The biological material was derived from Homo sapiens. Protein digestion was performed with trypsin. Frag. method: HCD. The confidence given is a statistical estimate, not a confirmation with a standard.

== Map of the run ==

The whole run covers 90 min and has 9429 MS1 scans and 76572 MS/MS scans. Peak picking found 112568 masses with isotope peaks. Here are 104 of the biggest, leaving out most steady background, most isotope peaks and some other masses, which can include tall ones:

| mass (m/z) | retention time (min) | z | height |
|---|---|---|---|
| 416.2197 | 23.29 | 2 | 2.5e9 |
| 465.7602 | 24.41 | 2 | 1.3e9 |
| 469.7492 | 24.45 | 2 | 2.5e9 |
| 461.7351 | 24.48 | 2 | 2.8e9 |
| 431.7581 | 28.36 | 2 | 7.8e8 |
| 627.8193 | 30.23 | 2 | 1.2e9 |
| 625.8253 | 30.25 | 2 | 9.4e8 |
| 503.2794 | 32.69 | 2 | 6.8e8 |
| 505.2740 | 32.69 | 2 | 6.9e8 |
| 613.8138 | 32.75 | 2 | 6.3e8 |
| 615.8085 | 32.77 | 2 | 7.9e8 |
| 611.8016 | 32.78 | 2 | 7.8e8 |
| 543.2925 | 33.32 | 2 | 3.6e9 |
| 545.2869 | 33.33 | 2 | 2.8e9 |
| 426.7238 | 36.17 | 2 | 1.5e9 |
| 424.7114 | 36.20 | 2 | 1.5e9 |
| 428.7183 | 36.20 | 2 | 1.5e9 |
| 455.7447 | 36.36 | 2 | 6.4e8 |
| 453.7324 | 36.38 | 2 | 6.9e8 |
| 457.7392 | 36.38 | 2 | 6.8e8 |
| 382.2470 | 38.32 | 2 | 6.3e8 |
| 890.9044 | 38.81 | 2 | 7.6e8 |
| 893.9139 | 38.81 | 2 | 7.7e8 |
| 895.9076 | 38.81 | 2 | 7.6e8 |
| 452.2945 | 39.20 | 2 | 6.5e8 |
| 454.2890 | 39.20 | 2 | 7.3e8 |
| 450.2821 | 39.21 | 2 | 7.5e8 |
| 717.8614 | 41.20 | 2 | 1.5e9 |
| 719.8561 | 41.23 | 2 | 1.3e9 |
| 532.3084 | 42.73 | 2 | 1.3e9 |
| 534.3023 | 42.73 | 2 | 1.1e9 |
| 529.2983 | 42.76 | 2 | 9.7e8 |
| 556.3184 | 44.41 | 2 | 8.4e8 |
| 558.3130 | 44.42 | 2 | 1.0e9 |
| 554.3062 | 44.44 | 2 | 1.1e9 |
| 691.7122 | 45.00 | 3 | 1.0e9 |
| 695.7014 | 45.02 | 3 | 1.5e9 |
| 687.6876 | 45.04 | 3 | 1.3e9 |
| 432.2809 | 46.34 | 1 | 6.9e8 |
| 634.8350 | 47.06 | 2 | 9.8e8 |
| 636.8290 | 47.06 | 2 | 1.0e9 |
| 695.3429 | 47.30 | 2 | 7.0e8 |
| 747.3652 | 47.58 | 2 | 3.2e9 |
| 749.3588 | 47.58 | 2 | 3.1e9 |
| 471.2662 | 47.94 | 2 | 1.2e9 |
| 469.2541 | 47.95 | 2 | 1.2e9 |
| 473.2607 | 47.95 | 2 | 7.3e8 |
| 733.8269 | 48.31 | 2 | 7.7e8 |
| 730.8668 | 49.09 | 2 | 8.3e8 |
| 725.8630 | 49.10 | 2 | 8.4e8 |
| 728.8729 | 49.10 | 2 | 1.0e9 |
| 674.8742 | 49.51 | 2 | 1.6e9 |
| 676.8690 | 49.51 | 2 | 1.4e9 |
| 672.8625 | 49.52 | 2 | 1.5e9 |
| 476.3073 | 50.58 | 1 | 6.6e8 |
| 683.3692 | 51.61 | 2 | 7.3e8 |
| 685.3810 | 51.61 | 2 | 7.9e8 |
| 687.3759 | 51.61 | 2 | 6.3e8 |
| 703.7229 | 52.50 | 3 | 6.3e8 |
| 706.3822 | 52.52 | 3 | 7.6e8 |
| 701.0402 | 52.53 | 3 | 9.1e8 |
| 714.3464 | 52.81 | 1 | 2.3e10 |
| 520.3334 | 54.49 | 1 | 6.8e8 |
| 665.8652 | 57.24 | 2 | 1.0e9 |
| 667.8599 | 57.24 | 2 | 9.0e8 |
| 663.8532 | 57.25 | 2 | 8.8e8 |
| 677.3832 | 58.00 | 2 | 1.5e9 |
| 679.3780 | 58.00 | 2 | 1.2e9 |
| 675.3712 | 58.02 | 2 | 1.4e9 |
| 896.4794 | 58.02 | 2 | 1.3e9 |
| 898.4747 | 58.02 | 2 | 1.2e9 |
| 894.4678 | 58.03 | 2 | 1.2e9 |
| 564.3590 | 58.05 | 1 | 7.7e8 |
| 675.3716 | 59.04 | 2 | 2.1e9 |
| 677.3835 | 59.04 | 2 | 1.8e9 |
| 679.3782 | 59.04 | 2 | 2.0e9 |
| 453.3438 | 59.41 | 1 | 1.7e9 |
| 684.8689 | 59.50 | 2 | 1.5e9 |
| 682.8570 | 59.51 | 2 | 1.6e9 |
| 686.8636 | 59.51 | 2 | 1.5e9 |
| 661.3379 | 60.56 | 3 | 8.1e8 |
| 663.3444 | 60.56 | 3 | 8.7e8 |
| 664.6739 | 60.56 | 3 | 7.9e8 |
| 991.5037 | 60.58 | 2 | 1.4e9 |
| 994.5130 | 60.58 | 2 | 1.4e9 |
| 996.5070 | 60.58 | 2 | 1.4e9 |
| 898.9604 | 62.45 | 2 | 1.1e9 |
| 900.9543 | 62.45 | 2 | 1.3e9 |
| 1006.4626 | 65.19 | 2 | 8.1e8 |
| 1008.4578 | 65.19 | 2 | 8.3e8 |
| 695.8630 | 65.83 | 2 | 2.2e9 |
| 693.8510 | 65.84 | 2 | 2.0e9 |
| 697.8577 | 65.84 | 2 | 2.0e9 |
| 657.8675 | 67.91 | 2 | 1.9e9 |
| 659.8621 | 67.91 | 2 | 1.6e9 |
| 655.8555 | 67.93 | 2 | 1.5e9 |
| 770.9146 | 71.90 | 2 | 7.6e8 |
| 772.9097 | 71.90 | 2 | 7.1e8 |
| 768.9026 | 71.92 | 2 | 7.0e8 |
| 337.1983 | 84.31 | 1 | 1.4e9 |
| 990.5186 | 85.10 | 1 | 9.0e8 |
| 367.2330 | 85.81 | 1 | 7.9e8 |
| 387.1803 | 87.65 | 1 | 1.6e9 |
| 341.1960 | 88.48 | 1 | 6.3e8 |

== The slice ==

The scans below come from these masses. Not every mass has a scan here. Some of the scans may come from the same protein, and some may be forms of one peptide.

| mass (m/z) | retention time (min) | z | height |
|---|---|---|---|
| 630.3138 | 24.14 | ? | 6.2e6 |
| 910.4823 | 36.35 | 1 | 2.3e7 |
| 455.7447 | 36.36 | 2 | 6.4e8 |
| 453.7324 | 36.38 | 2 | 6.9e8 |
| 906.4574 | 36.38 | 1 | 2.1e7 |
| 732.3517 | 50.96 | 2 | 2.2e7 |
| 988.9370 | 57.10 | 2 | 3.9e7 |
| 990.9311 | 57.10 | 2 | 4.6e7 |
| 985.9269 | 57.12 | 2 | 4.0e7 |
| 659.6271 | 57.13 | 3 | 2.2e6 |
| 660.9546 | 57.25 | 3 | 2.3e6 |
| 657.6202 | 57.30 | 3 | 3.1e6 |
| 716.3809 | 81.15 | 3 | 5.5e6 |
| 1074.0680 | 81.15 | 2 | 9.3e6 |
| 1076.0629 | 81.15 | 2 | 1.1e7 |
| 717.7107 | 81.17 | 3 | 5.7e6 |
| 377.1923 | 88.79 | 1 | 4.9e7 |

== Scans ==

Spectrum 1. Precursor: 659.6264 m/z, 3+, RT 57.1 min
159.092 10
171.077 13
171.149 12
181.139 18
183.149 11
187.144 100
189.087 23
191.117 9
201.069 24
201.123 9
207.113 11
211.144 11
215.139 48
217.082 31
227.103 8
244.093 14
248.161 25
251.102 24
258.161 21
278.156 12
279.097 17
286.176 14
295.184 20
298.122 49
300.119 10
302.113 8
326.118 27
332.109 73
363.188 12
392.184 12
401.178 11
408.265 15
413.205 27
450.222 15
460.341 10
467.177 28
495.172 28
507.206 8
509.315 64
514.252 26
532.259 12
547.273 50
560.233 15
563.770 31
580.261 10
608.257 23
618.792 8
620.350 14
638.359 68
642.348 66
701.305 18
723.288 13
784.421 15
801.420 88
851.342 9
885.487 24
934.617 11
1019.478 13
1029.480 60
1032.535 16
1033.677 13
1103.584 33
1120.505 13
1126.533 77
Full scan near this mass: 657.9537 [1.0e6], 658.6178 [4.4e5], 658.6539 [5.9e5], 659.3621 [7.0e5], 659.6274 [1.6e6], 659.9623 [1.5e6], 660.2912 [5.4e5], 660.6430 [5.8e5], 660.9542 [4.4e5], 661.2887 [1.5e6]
What each peak is:
m/z 181.139: y1
m/z 295.184: y2
m/z 408.265: y3
m/z 509.315: y4
m/z 638.359: y5
m/z 801.420: y6
m/z 1029.480: y7
m/z 1126.533: y8
m/z 563.770: y8++
m/z 217.082: b2
m/z 332.109: b3
m/z 495.172: b4
m/z 608.257: b5
m/z 723.288: b6
m/z 851.342: b7
m/z 278.156: y2-NH3
m/z 620.350: y5-H2O
m/z 618.792: y9-H2O++
m/z 189.087: a2
m/z 467.177: a4
m/z 580.261: a5
m/z 187.144: int. TI-CO
m/z 215.139: int. TI
m/z 244.093: int. DQ
m/z 251.102: int. DY-CO
m/z 279.097: int. DY
m/z 298.122: int. PC[+125.0477]-CO
m/z 326.118: int. PC[+125.0477]
m/z 392.184: int. DYL
m/z 507.206: int. DDYL
Best match: TDDYLDQPC[+125.0477]YETINR[+6.0201], 0.90

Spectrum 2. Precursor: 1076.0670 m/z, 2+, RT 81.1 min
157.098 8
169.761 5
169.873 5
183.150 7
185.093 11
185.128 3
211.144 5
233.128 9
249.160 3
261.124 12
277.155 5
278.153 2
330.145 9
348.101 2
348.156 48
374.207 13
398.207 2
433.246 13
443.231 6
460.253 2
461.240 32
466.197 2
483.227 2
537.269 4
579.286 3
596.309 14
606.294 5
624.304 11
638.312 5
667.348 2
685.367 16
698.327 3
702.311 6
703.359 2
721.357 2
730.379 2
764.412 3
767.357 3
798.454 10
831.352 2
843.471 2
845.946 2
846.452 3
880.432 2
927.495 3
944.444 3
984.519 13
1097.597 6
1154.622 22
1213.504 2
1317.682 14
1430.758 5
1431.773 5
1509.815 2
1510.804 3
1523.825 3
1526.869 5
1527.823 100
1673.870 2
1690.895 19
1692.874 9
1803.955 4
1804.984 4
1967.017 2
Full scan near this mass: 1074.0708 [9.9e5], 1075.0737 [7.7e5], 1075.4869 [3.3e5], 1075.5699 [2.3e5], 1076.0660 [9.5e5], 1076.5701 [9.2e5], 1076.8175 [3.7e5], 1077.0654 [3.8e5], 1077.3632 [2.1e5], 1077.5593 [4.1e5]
What each peak is:
m/z 185.128: y1
m/z 460.253: y4
m/z 685.367: y6
m/z 798.454: y7
m/z 927.495: y8
m/z 984.519: y9
m/z 1097.597: y10
m/z 1154.622: y11
m/z 1317.682: y12
m/z 1430.758: y13
m/z 1527.823: y14
m/z 764.412: y14++
m/z 1690.895: y15
m/z 845.946: y15++
m/z 1803.955: y16
m/z 185.093: b2
m/z 348.156: b3
m/z 461.240: b4
m/z 624.304: b5
m/z 721.357: b6
m/z 1509.815: y14-H2O
m/z 1510.804: y14-NH3
m/z 330.145: b3-H2O
m/z 443.231: b4-H2O
m/z 606.294: b5-H2O
m/z 1673.870: b15-H2O
m/z 157.098: a2
m/z 433.246: a4
m/z 596.309: a5
m/z 183.150: int. PL-CO
m/z 211.144: int. PL
m/z 233.128: int. PY-CO
m/z 249.160: int. YL-CO
m/z 261.124: int. PY
m/z 277.155: int. YL
m/z 374.207: int. PYL
m/z 537.269: int. PYLY
m/z 846.452: y15++ iso1
m/z 1431.773: y13 iso1
Best match: SPYLYPLYGLGELPQGFAR(+10.01), 0.99

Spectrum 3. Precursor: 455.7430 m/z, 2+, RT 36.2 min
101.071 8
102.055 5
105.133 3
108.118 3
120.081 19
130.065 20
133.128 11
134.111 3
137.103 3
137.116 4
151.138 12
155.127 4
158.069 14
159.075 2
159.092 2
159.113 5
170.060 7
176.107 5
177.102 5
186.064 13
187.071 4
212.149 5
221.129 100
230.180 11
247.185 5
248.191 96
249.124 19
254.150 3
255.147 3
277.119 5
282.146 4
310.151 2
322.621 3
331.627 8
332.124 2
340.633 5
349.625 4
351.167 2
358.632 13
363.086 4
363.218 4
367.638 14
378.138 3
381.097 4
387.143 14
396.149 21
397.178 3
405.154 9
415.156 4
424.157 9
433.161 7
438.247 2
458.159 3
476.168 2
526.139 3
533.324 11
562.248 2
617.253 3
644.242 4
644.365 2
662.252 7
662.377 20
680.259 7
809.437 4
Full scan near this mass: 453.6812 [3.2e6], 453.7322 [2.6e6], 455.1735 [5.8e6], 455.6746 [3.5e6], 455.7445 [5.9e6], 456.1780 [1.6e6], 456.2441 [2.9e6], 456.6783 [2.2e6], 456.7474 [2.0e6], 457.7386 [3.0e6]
What each peak is:
m/z 151.138: y1
m/z 248.191: y2
m/z 363.218: y3
m/z 533.324: y5
m/z 809.437: y7
m/z 249.124: b2
m/z 133.128: y1-H2O
m/z 134.111: y1-NH3
m/z 230.180: y2-H2O
m/z 221.129: a2
m/z 159.075: int. EG-CO
m/z 187.071: int. EG
m/z 277.119: int. FE
m/z 102.055: Imm-E
m/z 120.081: Imm-F
Best match: TFEGIDPK(+4.03), 0.99

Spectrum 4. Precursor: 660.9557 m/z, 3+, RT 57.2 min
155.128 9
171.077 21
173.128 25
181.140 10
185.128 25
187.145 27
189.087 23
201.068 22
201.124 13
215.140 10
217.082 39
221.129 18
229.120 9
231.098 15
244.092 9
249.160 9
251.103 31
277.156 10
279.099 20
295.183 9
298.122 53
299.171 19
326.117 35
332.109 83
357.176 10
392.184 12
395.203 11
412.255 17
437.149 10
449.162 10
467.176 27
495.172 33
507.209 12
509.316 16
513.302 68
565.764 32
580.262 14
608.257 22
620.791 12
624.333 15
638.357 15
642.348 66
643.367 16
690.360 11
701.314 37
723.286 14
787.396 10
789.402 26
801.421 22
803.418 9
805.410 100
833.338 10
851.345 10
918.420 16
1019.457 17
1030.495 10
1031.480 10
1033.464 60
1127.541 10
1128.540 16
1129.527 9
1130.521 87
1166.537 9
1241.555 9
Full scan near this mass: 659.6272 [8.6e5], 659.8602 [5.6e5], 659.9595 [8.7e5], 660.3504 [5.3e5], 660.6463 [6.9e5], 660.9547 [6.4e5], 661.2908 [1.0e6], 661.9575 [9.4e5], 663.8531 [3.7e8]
Compared with scan 1, the neutral mass is about 3.99 Da heavier. Recurring here: scan 1's b2, b3, b4, b5, b6 and b7. Shifted by that mass: that scan's y1 to 185.128, y2 to 299.171, y3 to 412.255, y4 to 513.302, y5 to 642.348.
What each peak is:
m/z 185.128: y1
m/z 299.171: y2
m/z 412.255: y3
m/z 513.302: y4
m/z 642.348: y5
m/z 805.410: y6
m/z 1033.464: y7
m/z 1130.521: y8
m/z 565.764: y8++
m/z 217.082: b2
m/z 332.109: b3
m/z 495.172: b4
m/z 608.257: b5
m/z 723.286: b6
m/z 851.345: b7
m/z 624.333: y5-H2O
m/z 787.396: y6-H2O
m/z 1241.555: y9-NH3
m/z 620.791: y9-H2O++
m/z 833.338: b7-H2O
m/z 189.087: a2
m/z 467.176: a4
m/z 580.262: a5
m/z 187.145: int. TI-CO
m/z 201.124: int. LD-CO
m/z 215.140: int. TI
m/z 229.120: int. LD
m/z 231.098: int. ET
m/z 244.092: int. DQ
m/z 249.160: int. YL-CO
m/z 251.103: int. DY-CO
m/z 277.156: int. YL
m/z 279.099: int. DY
m/z 298.122: int. PC[+125.0477]-CO
m/z 326.117: int. PC[+125.0477]
m/z 357.176: int. LDQ
m/z 392.184: int. DYL
m/z 507.209: int. DDYL
Best match: TDDYLDQPC[+125.0477]YETINR[+10.0083], 0.90

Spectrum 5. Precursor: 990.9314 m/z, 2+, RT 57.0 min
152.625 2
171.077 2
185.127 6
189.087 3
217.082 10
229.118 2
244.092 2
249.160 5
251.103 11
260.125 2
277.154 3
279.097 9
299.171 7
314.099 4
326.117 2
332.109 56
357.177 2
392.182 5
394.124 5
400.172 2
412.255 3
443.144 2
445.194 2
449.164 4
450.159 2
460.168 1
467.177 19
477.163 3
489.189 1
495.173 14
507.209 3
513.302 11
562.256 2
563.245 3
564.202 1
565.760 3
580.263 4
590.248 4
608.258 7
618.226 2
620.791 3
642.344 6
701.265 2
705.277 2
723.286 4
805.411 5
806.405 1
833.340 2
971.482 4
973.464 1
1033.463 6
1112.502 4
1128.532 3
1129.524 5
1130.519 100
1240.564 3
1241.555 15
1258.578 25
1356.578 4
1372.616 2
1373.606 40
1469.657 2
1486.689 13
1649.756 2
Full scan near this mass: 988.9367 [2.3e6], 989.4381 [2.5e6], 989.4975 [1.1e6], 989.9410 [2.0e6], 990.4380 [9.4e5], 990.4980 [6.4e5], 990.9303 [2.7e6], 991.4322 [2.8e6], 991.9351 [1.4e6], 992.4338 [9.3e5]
Same neutral mass as scan 4, at another charge and at about the same time. Recurring here: that scan's y2, y3, y4, y5, y6, y7, y8 and y8++.
What each peak is:
m/z 185.127: y1
m/z 299.171: y2
m/z 412.255: y3
m/z 513.302: y4
m/z 642.344: y5
m/z 805.411: y6
m/z 1033.463: y7
m/z 1130.519: y8
m/z 565.760: y8++
m/z 1258.578: y9
m/z 1373.606: y10
m/z 1486.689: y11
m/z 1649.756: y12
m/z 217.082: b2
m/z 332.109: b3
m/z 495.173: b4
m/z 608.258: b5
m/z 723.286: b6
m/z 1112.502: y8-H2O
m/z 1240.564: y9-H2O
m/z 1241.555: y9-NH3
m/z 620.791: y9-H2O++
m/z 1356.578: y10-NH3
m/z 1469.657: y11-NH3
m/z 314.099: b3-H2O
m/z 477.163: b4-H2O
m/z 590.248: b5-H2O
m/z 705.277: b6-H2O
m/z 833.340: b7-H2O
m/z 189.087: a2
m/z 467.177: a4
m/z 580.263: a5
m/z 229.118: int. LD
m/z 244.092: int. DQ
m/z 249.160: int. YL-CO
m/z 251.103: int. DY-CO
m/z 277.154: int. YL
m/z 279.097: int. DY
m/z 326.117: int. PC[+125.0477]
m/z 357.177: int. LDQ
m/z 392.182: int. DYL
m/z 394.124: int. DDY
m/z 507.209: int. DDYL
m/z 618.226: int. PC[+125.0477]YE
Best match: TDDYLDQPC[+125.0477]YETINR[+10.0083], 0.90

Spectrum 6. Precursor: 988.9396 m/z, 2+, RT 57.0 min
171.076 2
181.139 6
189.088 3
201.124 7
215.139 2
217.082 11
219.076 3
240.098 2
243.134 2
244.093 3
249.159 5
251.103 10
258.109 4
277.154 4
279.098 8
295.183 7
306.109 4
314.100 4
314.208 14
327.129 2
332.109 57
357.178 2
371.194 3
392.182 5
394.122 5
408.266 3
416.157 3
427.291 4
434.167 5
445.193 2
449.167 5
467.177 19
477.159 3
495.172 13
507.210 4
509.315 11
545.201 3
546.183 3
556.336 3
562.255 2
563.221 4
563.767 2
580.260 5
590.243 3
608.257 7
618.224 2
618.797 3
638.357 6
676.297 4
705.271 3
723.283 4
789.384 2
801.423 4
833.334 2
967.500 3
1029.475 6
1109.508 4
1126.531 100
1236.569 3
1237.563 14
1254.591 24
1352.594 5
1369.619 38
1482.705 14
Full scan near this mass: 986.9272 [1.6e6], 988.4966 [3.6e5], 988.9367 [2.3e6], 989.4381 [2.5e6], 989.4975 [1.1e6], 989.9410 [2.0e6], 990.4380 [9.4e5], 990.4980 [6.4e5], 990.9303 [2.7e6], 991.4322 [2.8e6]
Same neutral mass as scan 1, at another charge and at about the same time. Shared peaks include scan 1's y2, y3, y4, y5, y6, y7, y8 and y8++.
What each peak is:
m/z 181.139: y1
m/z 295.183: y2
m/z 408.266: y3
m/z 509.315: y4
m/z 638.357: y5
m/z 801.423: y6
m/z 1029.475: y7
m/z 1126.531: y8
m/z 563.767: y8++
m/z 1254.591: y9
m/z 1369.619: y10
m/z 1482.705: y11
m/z 217.082: b2
m/z 332.109: b3
m/z 495.172: b4
m/z 608.257: b5
m/z 723.283: b6
m/z 1109.508: y8-NH3
m/z 1236.569: y9-H2O
m/z 1237.563: y9-NH3
m/z 618.797: y9-H2O++
m/z 1352.594: y10-NH3
m/z 314.100: b3-H2O
m/z 477.159: b4-H2O
m/z 590.243: b5-H2O
m/z 705.271: b6-H2O
m/z 833.334: b7-H2O
m/z 189.088: a2
m/z 467.177: a4
m/z 580.260: a5
m/z 215.139: int. TI
m/z 244.093: int. DQ
m/z 249.159: int. YL-CO
m/z 251.103: int. DY-CO
m/z 277.154: int. YL
m/z 279.098: int. DY
m/z 357.178: int. LDQ
m/z 392.182: int. DYL
m/z 394.122: int. DDY
m/z 507.210: int. DDYL
m/z 618.224: int. PC[+125.0477]YE
Best match: TDDYLDQPC[+125.0477]YETINR[+6.0201], 0.90

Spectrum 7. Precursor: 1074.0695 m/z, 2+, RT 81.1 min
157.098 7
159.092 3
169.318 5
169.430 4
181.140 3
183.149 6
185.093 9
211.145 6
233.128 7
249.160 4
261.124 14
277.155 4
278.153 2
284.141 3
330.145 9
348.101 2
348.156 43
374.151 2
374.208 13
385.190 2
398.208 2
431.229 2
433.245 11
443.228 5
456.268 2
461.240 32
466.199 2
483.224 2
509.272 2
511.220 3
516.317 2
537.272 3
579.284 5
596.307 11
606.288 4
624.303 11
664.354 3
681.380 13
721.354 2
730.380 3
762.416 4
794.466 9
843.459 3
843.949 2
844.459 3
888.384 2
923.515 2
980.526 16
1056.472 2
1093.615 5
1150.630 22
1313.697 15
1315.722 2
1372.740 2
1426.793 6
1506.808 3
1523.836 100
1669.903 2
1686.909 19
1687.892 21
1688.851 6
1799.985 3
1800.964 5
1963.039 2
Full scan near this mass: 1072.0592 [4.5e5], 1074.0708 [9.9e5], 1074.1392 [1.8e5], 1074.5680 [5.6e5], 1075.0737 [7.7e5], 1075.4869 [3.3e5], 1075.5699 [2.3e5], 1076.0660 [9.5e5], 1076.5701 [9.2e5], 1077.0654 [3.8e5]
Relative to scan 2, the neutral mass is about 3.99 Da lighter. The peaks in common include scan 2's b2, b3, b4, b5 and b6. Moved by the same mass: that scan's y4 to 456.268, y6 to 681.380, y7 to 794.466, y8 to 923.515, y9 to 980.526.
What each peak is:
m/z 181.140: y1
m/z 456.268: y4
m/z 681.380: y6
m/z 794.466: y7
m/z 923.515: y8
m/z 980.526: y9
m/z 1093.615: y10
m/z 1150.630: y11
m/z 1313.697: y12
m/z 1426.793: y13
m/z 1523.836: y14
m/z 762.416: y14++
m/z 1686.909: y15
m/z 843.949: y15++
m/z 1799.985: y16
m/z 1963.039: y17
m/z 185.093: b2
m/z 348.156: b3
m/z 461.240: b4
m/z 624.303: b5
m/z 721.354: b6
m/z 664.354: y6-NH3
m/z 1506.808: y14-NH3
m/z 330.145: b3-H2O
m/z 443.228: b4-H2O
m/z 606.288: b5-H2O
m/z 157.098: a2
m/z 433.245: a4
m/z 596.307: a5
m/z 183.149: int. PL-CO
m/z 211.145: int. PL
m/z 233.128: int. PY-CO
m/z 249.160: int. YL-CO
m/z 261.124: int. PY
m/z 277.155: int. YL
m/z 374.208: int. PYL
m/z 431.229: int. PLYG
m/z 537.272: int. PYLY
Best match: SPYLYPLYGLGELPQGFAR(+6.02), 0.99

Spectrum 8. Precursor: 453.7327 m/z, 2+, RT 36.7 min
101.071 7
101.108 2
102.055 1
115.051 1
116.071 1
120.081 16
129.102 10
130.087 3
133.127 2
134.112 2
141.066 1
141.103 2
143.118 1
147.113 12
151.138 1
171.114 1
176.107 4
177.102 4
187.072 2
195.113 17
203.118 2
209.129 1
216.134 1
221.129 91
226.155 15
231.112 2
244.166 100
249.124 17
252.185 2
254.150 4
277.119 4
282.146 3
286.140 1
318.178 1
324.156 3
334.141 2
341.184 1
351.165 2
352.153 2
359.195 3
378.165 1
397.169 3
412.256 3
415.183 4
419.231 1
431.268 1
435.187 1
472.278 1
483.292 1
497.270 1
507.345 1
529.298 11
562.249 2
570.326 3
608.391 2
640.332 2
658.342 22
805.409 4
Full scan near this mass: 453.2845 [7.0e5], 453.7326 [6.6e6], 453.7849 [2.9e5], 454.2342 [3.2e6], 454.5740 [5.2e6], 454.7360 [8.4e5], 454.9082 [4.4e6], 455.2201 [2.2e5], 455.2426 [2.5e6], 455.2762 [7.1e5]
Against scan 3, the neutral mass is about 4.02 Da lighter. Recurring here: scan 3's b2. Shifted by that mass: scan 3's y1 to 147.113, y2 to 244.166, y3 to 359.195, y5 to 529.298, y7 to 805.409.
What each peak is:
m/z 147.113: y1
m/z 244.166: y2
m/z 359.195: y3
m/z 472.278: y4
m/z 529.298: y5
m/z 658.342: y6
m/z 805.409: y7
m/z 249.124: b2
m/z 378.165: b3
m/z 435.187: b4
m/z 129.102: y1-H2O
m/z 130.087: y1-NH3
m/z 226.155: y2-H2O
m/z 341.184: y3-H2O
m/z 640.332: y6-H2O
m/z 231.112: b2-H2O
m/z 221.129: a2
m/z 143.118: int. GI-CO
m/z 171.114: int. GI
m/z 187.072: int. EG
m/z 277.119: int. FE
m/z 286.140: int. GID
m/z 334.141: int. FEG
m/z 415.183: int. EGID
m/z 101.108: Imm-K
m/z 102.055: Imm-E
m/z 120.081: Imm-F
Best match: TFEGIDPK, 0.99

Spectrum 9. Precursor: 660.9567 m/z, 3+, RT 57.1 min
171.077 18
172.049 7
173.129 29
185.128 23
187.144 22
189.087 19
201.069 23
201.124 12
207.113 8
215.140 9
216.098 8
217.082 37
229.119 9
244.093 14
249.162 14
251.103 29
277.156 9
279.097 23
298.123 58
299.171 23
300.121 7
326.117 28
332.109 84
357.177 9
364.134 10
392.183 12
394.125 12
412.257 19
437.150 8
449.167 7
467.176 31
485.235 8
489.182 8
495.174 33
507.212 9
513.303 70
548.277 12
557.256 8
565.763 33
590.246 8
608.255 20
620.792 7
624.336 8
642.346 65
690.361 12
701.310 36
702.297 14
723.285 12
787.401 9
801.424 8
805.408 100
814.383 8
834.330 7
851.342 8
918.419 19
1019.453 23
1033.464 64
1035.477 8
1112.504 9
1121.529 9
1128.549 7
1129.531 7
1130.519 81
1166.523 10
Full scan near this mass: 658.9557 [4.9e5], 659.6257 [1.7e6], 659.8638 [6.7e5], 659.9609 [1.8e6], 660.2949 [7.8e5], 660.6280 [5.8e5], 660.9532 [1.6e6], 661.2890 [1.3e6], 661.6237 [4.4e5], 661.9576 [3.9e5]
Same neutral mass as scan 5, at another charge and at about the same time. Shared peaks include that scan's y2, y3, y4, y5, y6, y7, y8 and y8++.
What each peak is:
m/z 185.128: y1
m/z 299.171: y2
m/z 412.257: y3
m/z 513.303: y4
m/z 642.346: y5
m/z 805.408: y6
m/z 1033.464: y7
m/z 1130.519: y8
m/z 565.763: y8++
m/z 217.082: b2
m/z 332.109: b3
m/z 495.174: b4
m/z 608.255: b5
m/z 723.285: b6
m/z 851.342: b7
m/z 624.336: y5-H2O
m/z 787.401: y6-H2O
m/z 1112.504: y8-H2O
m/z 620.792: y9-H2O++
m/z 590.246: b5-H2O
m/z 189.087: a2
m/z 467.176: a4
m/z 187.144: int. TI-CO
m/z 201.124: int. LD-CO
m/z 215.140: int. TI
m/z 216.098: int. DQ-CO
m/z 229.119: int. LD
m/z 244.093: int. DQ
m/z 249.162: int. YL-CO
m/z 251.103: int. DY-CO
m/z 277.156: int. YL
m/z 279.097: int. DY
m/z 298.123: int. PC[+125.0477]-CO
m/z 326.117: int. PC[+125.0477]
m/z 357.177: int. LDQ
m/z 392.183: int. DYL
m/z 394.125: int. DDY
m/z 489.182: int. PC[+125.0477]Y
m/z 507.212: int. DDYL
Best match: TDDYLDQPC[+125.0477]YETINR[+10.0083], 0.90

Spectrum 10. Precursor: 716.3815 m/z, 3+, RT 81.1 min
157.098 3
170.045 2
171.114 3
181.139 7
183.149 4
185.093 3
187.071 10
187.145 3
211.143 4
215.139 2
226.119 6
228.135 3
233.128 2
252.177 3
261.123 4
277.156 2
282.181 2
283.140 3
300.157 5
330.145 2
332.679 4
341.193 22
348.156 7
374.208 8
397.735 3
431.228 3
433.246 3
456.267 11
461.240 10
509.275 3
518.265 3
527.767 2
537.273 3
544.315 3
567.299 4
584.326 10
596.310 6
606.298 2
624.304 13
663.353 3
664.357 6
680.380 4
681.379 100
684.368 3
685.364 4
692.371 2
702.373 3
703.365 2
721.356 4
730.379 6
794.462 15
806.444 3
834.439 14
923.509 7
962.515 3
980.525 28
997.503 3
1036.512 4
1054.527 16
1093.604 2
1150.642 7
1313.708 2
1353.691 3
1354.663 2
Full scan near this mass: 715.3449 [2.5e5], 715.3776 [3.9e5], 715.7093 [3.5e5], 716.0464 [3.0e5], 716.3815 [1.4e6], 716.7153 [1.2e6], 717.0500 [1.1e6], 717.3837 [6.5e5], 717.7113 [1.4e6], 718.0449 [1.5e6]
The same neutral mass as scan 7, in a different charge state and at about the same time. The peaks in common include that scan's y4, y6, y7, y8, y9, y10, y11 and y12.
What each peak is:
m/z 181.139: y1
m/z 252.177: y2
m/z 456.267: y4
m/z 584.326: y5
m/z 681.379: y6
m/z 341.193: y6++
m/z 794.462: y7
m/z 397.735: y7++
m/z 923.509: y8
m/z 980.525: y9
m/z 1093.604: y10
m/z 1150.642: y11
m/z 1313.708: y12
m/z 185.093: b2
m/z 348.156: b3
m/z 461.240: b4
m/z 624.304: b5
m/z 721.356: b6
m/z 834.439: b7
m/z 997.503: b8
m/z 1054.527: b9
m/z 567.299: y5-NH3
m/z 664.357: y6-NH3
m/z 332.679: y6-NH3++
m/z 962.515: y9-H2O
m/z 330.145: b3-H2O
m/z 606.298: b5-H2O
m/z 1036.512: b9-H2O
m/z 157.098: a2
m/z 433.246: a4
m/z 596.310: a5
m/z 806.444: a7
m/z 171.114: int. GL
m/z 183.149: int. PL-CO
m/z 187.071: int. GE
m/z 211.143: int. PL
m/z 226.119: int. PQ
m/z 228.135: int. GLG
m/z 233.128: int. PY-CO
m/z 261.123: int. PY
m/z 277.156: int. YL
m/z 283.140: int. PQG
m/z 300.157: int. LGE
m/z 374.208: int. PYL
m/z 431.228: int. PLYG
m/z 537.273: int. PYLY
m/z 544.315: int. PLYGL
Best match: SPYLYPLYGLGELPQGFAR(+6.02), 0.99

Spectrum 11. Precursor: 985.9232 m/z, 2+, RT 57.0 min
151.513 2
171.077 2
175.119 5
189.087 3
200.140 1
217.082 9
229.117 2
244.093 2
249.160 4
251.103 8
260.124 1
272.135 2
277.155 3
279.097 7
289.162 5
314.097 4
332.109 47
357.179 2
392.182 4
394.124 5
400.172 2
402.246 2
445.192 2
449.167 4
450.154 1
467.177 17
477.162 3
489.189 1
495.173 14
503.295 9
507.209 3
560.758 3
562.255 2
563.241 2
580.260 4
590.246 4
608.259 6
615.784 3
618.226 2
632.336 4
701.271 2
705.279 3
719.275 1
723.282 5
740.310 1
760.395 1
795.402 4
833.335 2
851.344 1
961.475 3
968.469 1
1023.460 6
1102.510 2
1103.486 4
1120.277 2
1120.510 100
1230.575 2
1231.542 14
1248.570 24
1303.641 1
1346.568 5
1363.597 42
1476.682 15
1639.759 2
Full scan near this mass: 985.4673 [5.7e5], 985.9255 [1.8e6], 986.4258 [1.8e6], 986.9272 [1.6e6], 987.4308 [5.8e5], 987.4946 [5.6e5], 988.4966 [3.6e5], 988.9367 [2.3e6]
Against scan 1, this peptide measures about 6.03 Da lighter. The peaks in common include scan 1's b2, b3, b4, b5, b6 and b7. Shifted by that mass: that scan's y1 to 175.119, y2 to 289.162, y3 to 402.246, y4 to 503.295, y5 to 632.336.
What each peak is:
m/z 175.119: y1
m/z 289.162: y2
m/z 402.246: y3
m/z 503.295: y4
m/z 632.336: y5
m/z 795.402: y6
m/z 1023.460: y7
m/z 1120.510: y8
m/z 560.758: y8++
m/z 1248.570: y9
m/z 1363.597: y10
m/z 1476.682: y11
m/z 1639.759: y12
m/z 217.082: b2
m/z 332.109: b3
m/z 495.173: b4
m/z 608.259: b5
m/z 723.282: b6
m/z 851.344: b7
m/z 272.135: y2-NH3
m/z 1102.510: y8-H2O
m/z 1103.486: y8-NH3
m/z 1231.542: y9-NH3
m/z 615.784: y9-H2O++
m/z 1346.568: y10-NH3
m/z 314.097: b3-H2O
m/z 477.162: b4-H2O
m/z 590.246: b5-H2O
m/z 705.279: b6-H2O
m/z 833.335: b7-H2O
m/z 189.087: a2
m/z 467.177: a4
m/z 580.260: a5
m/z 229.117: int. LD
m/z 244.093: int. DQ
m/z 249.160: int. YL-CO
m/z 251.103: int. DY-CO
m/z 277.155: int. YL
m/z 279.097: int. DY
m/z 357.179: int. LDQ
m/z 392.182: int. DYL
m/z 394.124: int. DDY
m/z 507.209: int. DDYL
m/z 618.226: int. PC[+125.0477]YE
m/z 719.275: int. PC[+125.0477]YET
Best match: TDDYLDQPC[+125.0477]YETINR, 0.90

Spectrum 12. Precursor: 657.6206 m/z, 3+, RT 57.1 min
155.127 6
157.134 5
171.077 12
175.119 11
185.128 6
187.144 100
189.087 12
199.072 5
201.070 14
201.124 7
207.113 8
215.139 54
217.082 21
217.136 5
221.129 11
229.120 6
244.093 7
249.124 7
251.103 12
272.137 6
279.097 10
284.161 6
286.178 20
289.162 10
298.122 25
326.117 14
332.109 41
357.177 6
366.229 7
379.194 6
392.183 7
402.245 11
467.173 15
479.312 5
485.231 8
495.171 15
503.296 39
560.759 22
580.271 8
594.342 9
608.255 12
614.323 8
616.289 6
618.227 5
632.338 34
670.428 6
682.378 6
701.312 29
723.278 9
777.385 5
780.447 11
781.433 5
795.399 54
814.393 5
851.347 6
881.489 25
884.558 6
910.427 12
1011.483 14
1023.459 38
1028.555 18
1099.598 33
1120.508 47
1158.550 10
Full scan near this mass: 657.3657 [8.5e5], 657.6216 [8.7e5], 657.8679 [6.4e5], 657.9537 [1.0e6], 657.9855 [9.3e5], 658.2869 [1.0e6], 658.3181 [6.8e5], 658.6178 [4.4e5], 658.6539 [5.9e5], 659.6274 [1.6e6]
The same neutral mass as scan 11, in a different charge state and at about the same time. Shared peaks include scan 11's y2, y3, y4, y5, y6, y7, y8 and y8++.
What each peak is:
m/z 175.119: y1
m/z 289.162: y2
m/z 402.245: y3
m/z 503.296: y4
m/z 632.338: y5
m/z 795.399: y6
m/z 1023.459: y7
m/z 1120.508: y8
m/z 560.759: y8++
m/z 217.082: b2
m/z 332.109: b3
m/z 495.171: b4
m/z 608.255: b5
m/z 723.278: b6
m/z 851.347: b7
m/z 272.137: y2-NH3
m/z 614.323: y5-H2O
m/z 777.385: y6-H2O
m/z 199.072: b2-H2O
m/z 189.087: a2
m/z 187.144: int. TI-CO
m/z 201.124: int. LD-CO
m/z 215.139: int. TI
m/z 229.120: int. LD
m/z 244.093: int. DQ
m/z 251.103: int. DY-CO
m/z 279.097: int. DY
m/z 298.122: int. PC[+125.0477]-CO
m/z 326.117: int. PC[+125.0477]
m/z 357.177: int. LDQ
m/z 392.183: int. DYL
m/z 618.227: int. PC[+125.0477]YE
Best match: TDDYLDQPC[+125.0477]YETINR, 0.90

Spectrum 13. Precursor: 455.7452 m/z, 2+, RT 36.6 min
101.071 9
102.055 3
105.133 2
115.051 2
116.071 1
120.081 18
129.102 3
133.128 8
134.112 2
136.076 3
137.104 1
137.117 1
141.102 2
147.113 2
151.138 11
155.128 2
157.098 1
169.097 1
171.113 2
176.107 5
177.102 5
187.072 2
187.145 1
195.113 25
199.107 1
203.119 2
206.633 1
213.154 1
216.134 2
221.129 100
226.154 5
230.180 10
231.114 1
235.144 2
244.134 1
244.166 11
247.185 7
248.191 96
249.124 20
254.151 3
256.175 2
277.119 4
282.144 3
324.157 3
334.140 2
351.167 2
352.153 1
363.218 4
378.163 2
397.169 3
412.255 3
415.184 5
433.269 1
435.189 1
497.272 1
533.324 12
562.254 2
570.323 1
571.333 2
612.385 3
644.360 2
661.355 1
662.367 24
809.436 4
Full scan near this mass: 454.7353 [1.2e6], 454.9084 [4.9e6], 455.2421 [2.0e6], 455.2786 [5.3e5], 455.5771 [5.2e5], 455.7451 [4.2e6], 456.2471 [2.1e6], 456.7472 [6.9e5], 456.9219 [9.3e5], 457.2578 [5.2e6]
The same precursor as scan 3 and at about the same time. Shared peaks include that scan's b2, y1, y2, y3, y5 and y7.
What each peak is:
m/z 151.138: y1
m/z 248.191: y2
m/z 363.218: y3
m/z 533.324: y5
m/z 662.367: y6
m/z 809.436: y7
m/z 249.124: b2
m/z 378.163: b3
m/z 435.189: b4
m/z 133.128: y1-H2O
m/z 134.112: y1-NH3
m/z 230.180: y2-H2O
m/z 644.360: y6-H2O
m/z 231.114: b2-H2O
m/z 221.129: a2
m/z 171.113: int. GI
m/z 187.072: int. EG
m/z 277.119: int. FE
m/z 334.140: int. FEG
m/z 415.184: int. EGID
m/z 102.055: Imm-E
m/z 120.081: Imm-F
Best match: TFEGIDPK(+4.03), 0.99

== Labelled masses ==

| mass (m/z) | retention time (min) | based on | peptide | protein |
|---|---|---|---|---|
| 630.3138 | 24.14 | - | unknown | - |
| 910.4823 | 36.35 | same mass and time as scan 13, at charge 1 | TFEGIDPK(+4.03) | GDI2 |
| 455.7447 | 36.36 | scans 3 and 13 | TFEGIDPK(+4.03) | GDI2 |
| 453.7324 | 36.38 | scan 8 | TFEGIDPK | GDI2 |
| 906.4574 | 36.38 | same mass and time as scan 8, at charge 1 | TFEGIDPK | GDI2 |
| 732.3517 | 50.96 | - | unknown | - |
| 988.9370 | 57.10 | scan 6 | TDDYLDQPC[+125.0477]YETINR[+6.0201] | GDI2 |
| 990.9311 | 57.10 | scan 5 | TDDYLDQPC[+125.0477]YETINR[+10.0083] | GDI2 |
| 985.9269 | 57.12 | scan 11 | TDDYLDQPC[+125.0477]YETINR | GDI2 |
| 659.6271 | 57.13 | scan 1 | TDDYLDQPC[+125.0477]YETINR[+6.0201] | GDI2 |
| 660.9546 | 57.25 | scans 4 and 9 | TDDYLDQPC[+125.0477]YETINR[+10.0083] | GDI2 |
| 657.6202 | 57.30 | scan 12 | TDDYLDQPC[+125.0477]YETINR | GDI2 |
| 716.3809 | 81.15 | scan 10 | SPYLYPLYGLGELPQGFAR(+6.02) | GDI2 (or a close relative) |
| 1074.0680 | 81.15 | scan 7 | SPYLYPLYGLGELPQGFAR(+6.02) | GDI2 (or a close relative) |
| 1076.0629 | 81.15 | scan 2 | SPYLYPLYGLGELPQGFAR(+10.01) | GDI2 (or a close relative) |
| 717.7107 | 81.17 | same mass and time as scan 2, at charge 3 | SPYLYPLYGLGELPQGFAR(+10.01) | GDI2 (or a close relative) |
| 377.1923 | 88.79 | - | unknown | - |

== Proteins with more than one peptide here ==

- Scans 1, 2, 3, 4, 5, 6, 7, 8, 9, 10, 11, 12 and 13: 3 peptides of Rab GDP dissociation inhibitor beta (GDI2, P50395). These scans cover residues 157-164, 194-208 and 222-240 of its 445 residues. 1 of the peptides could also come from a close relative.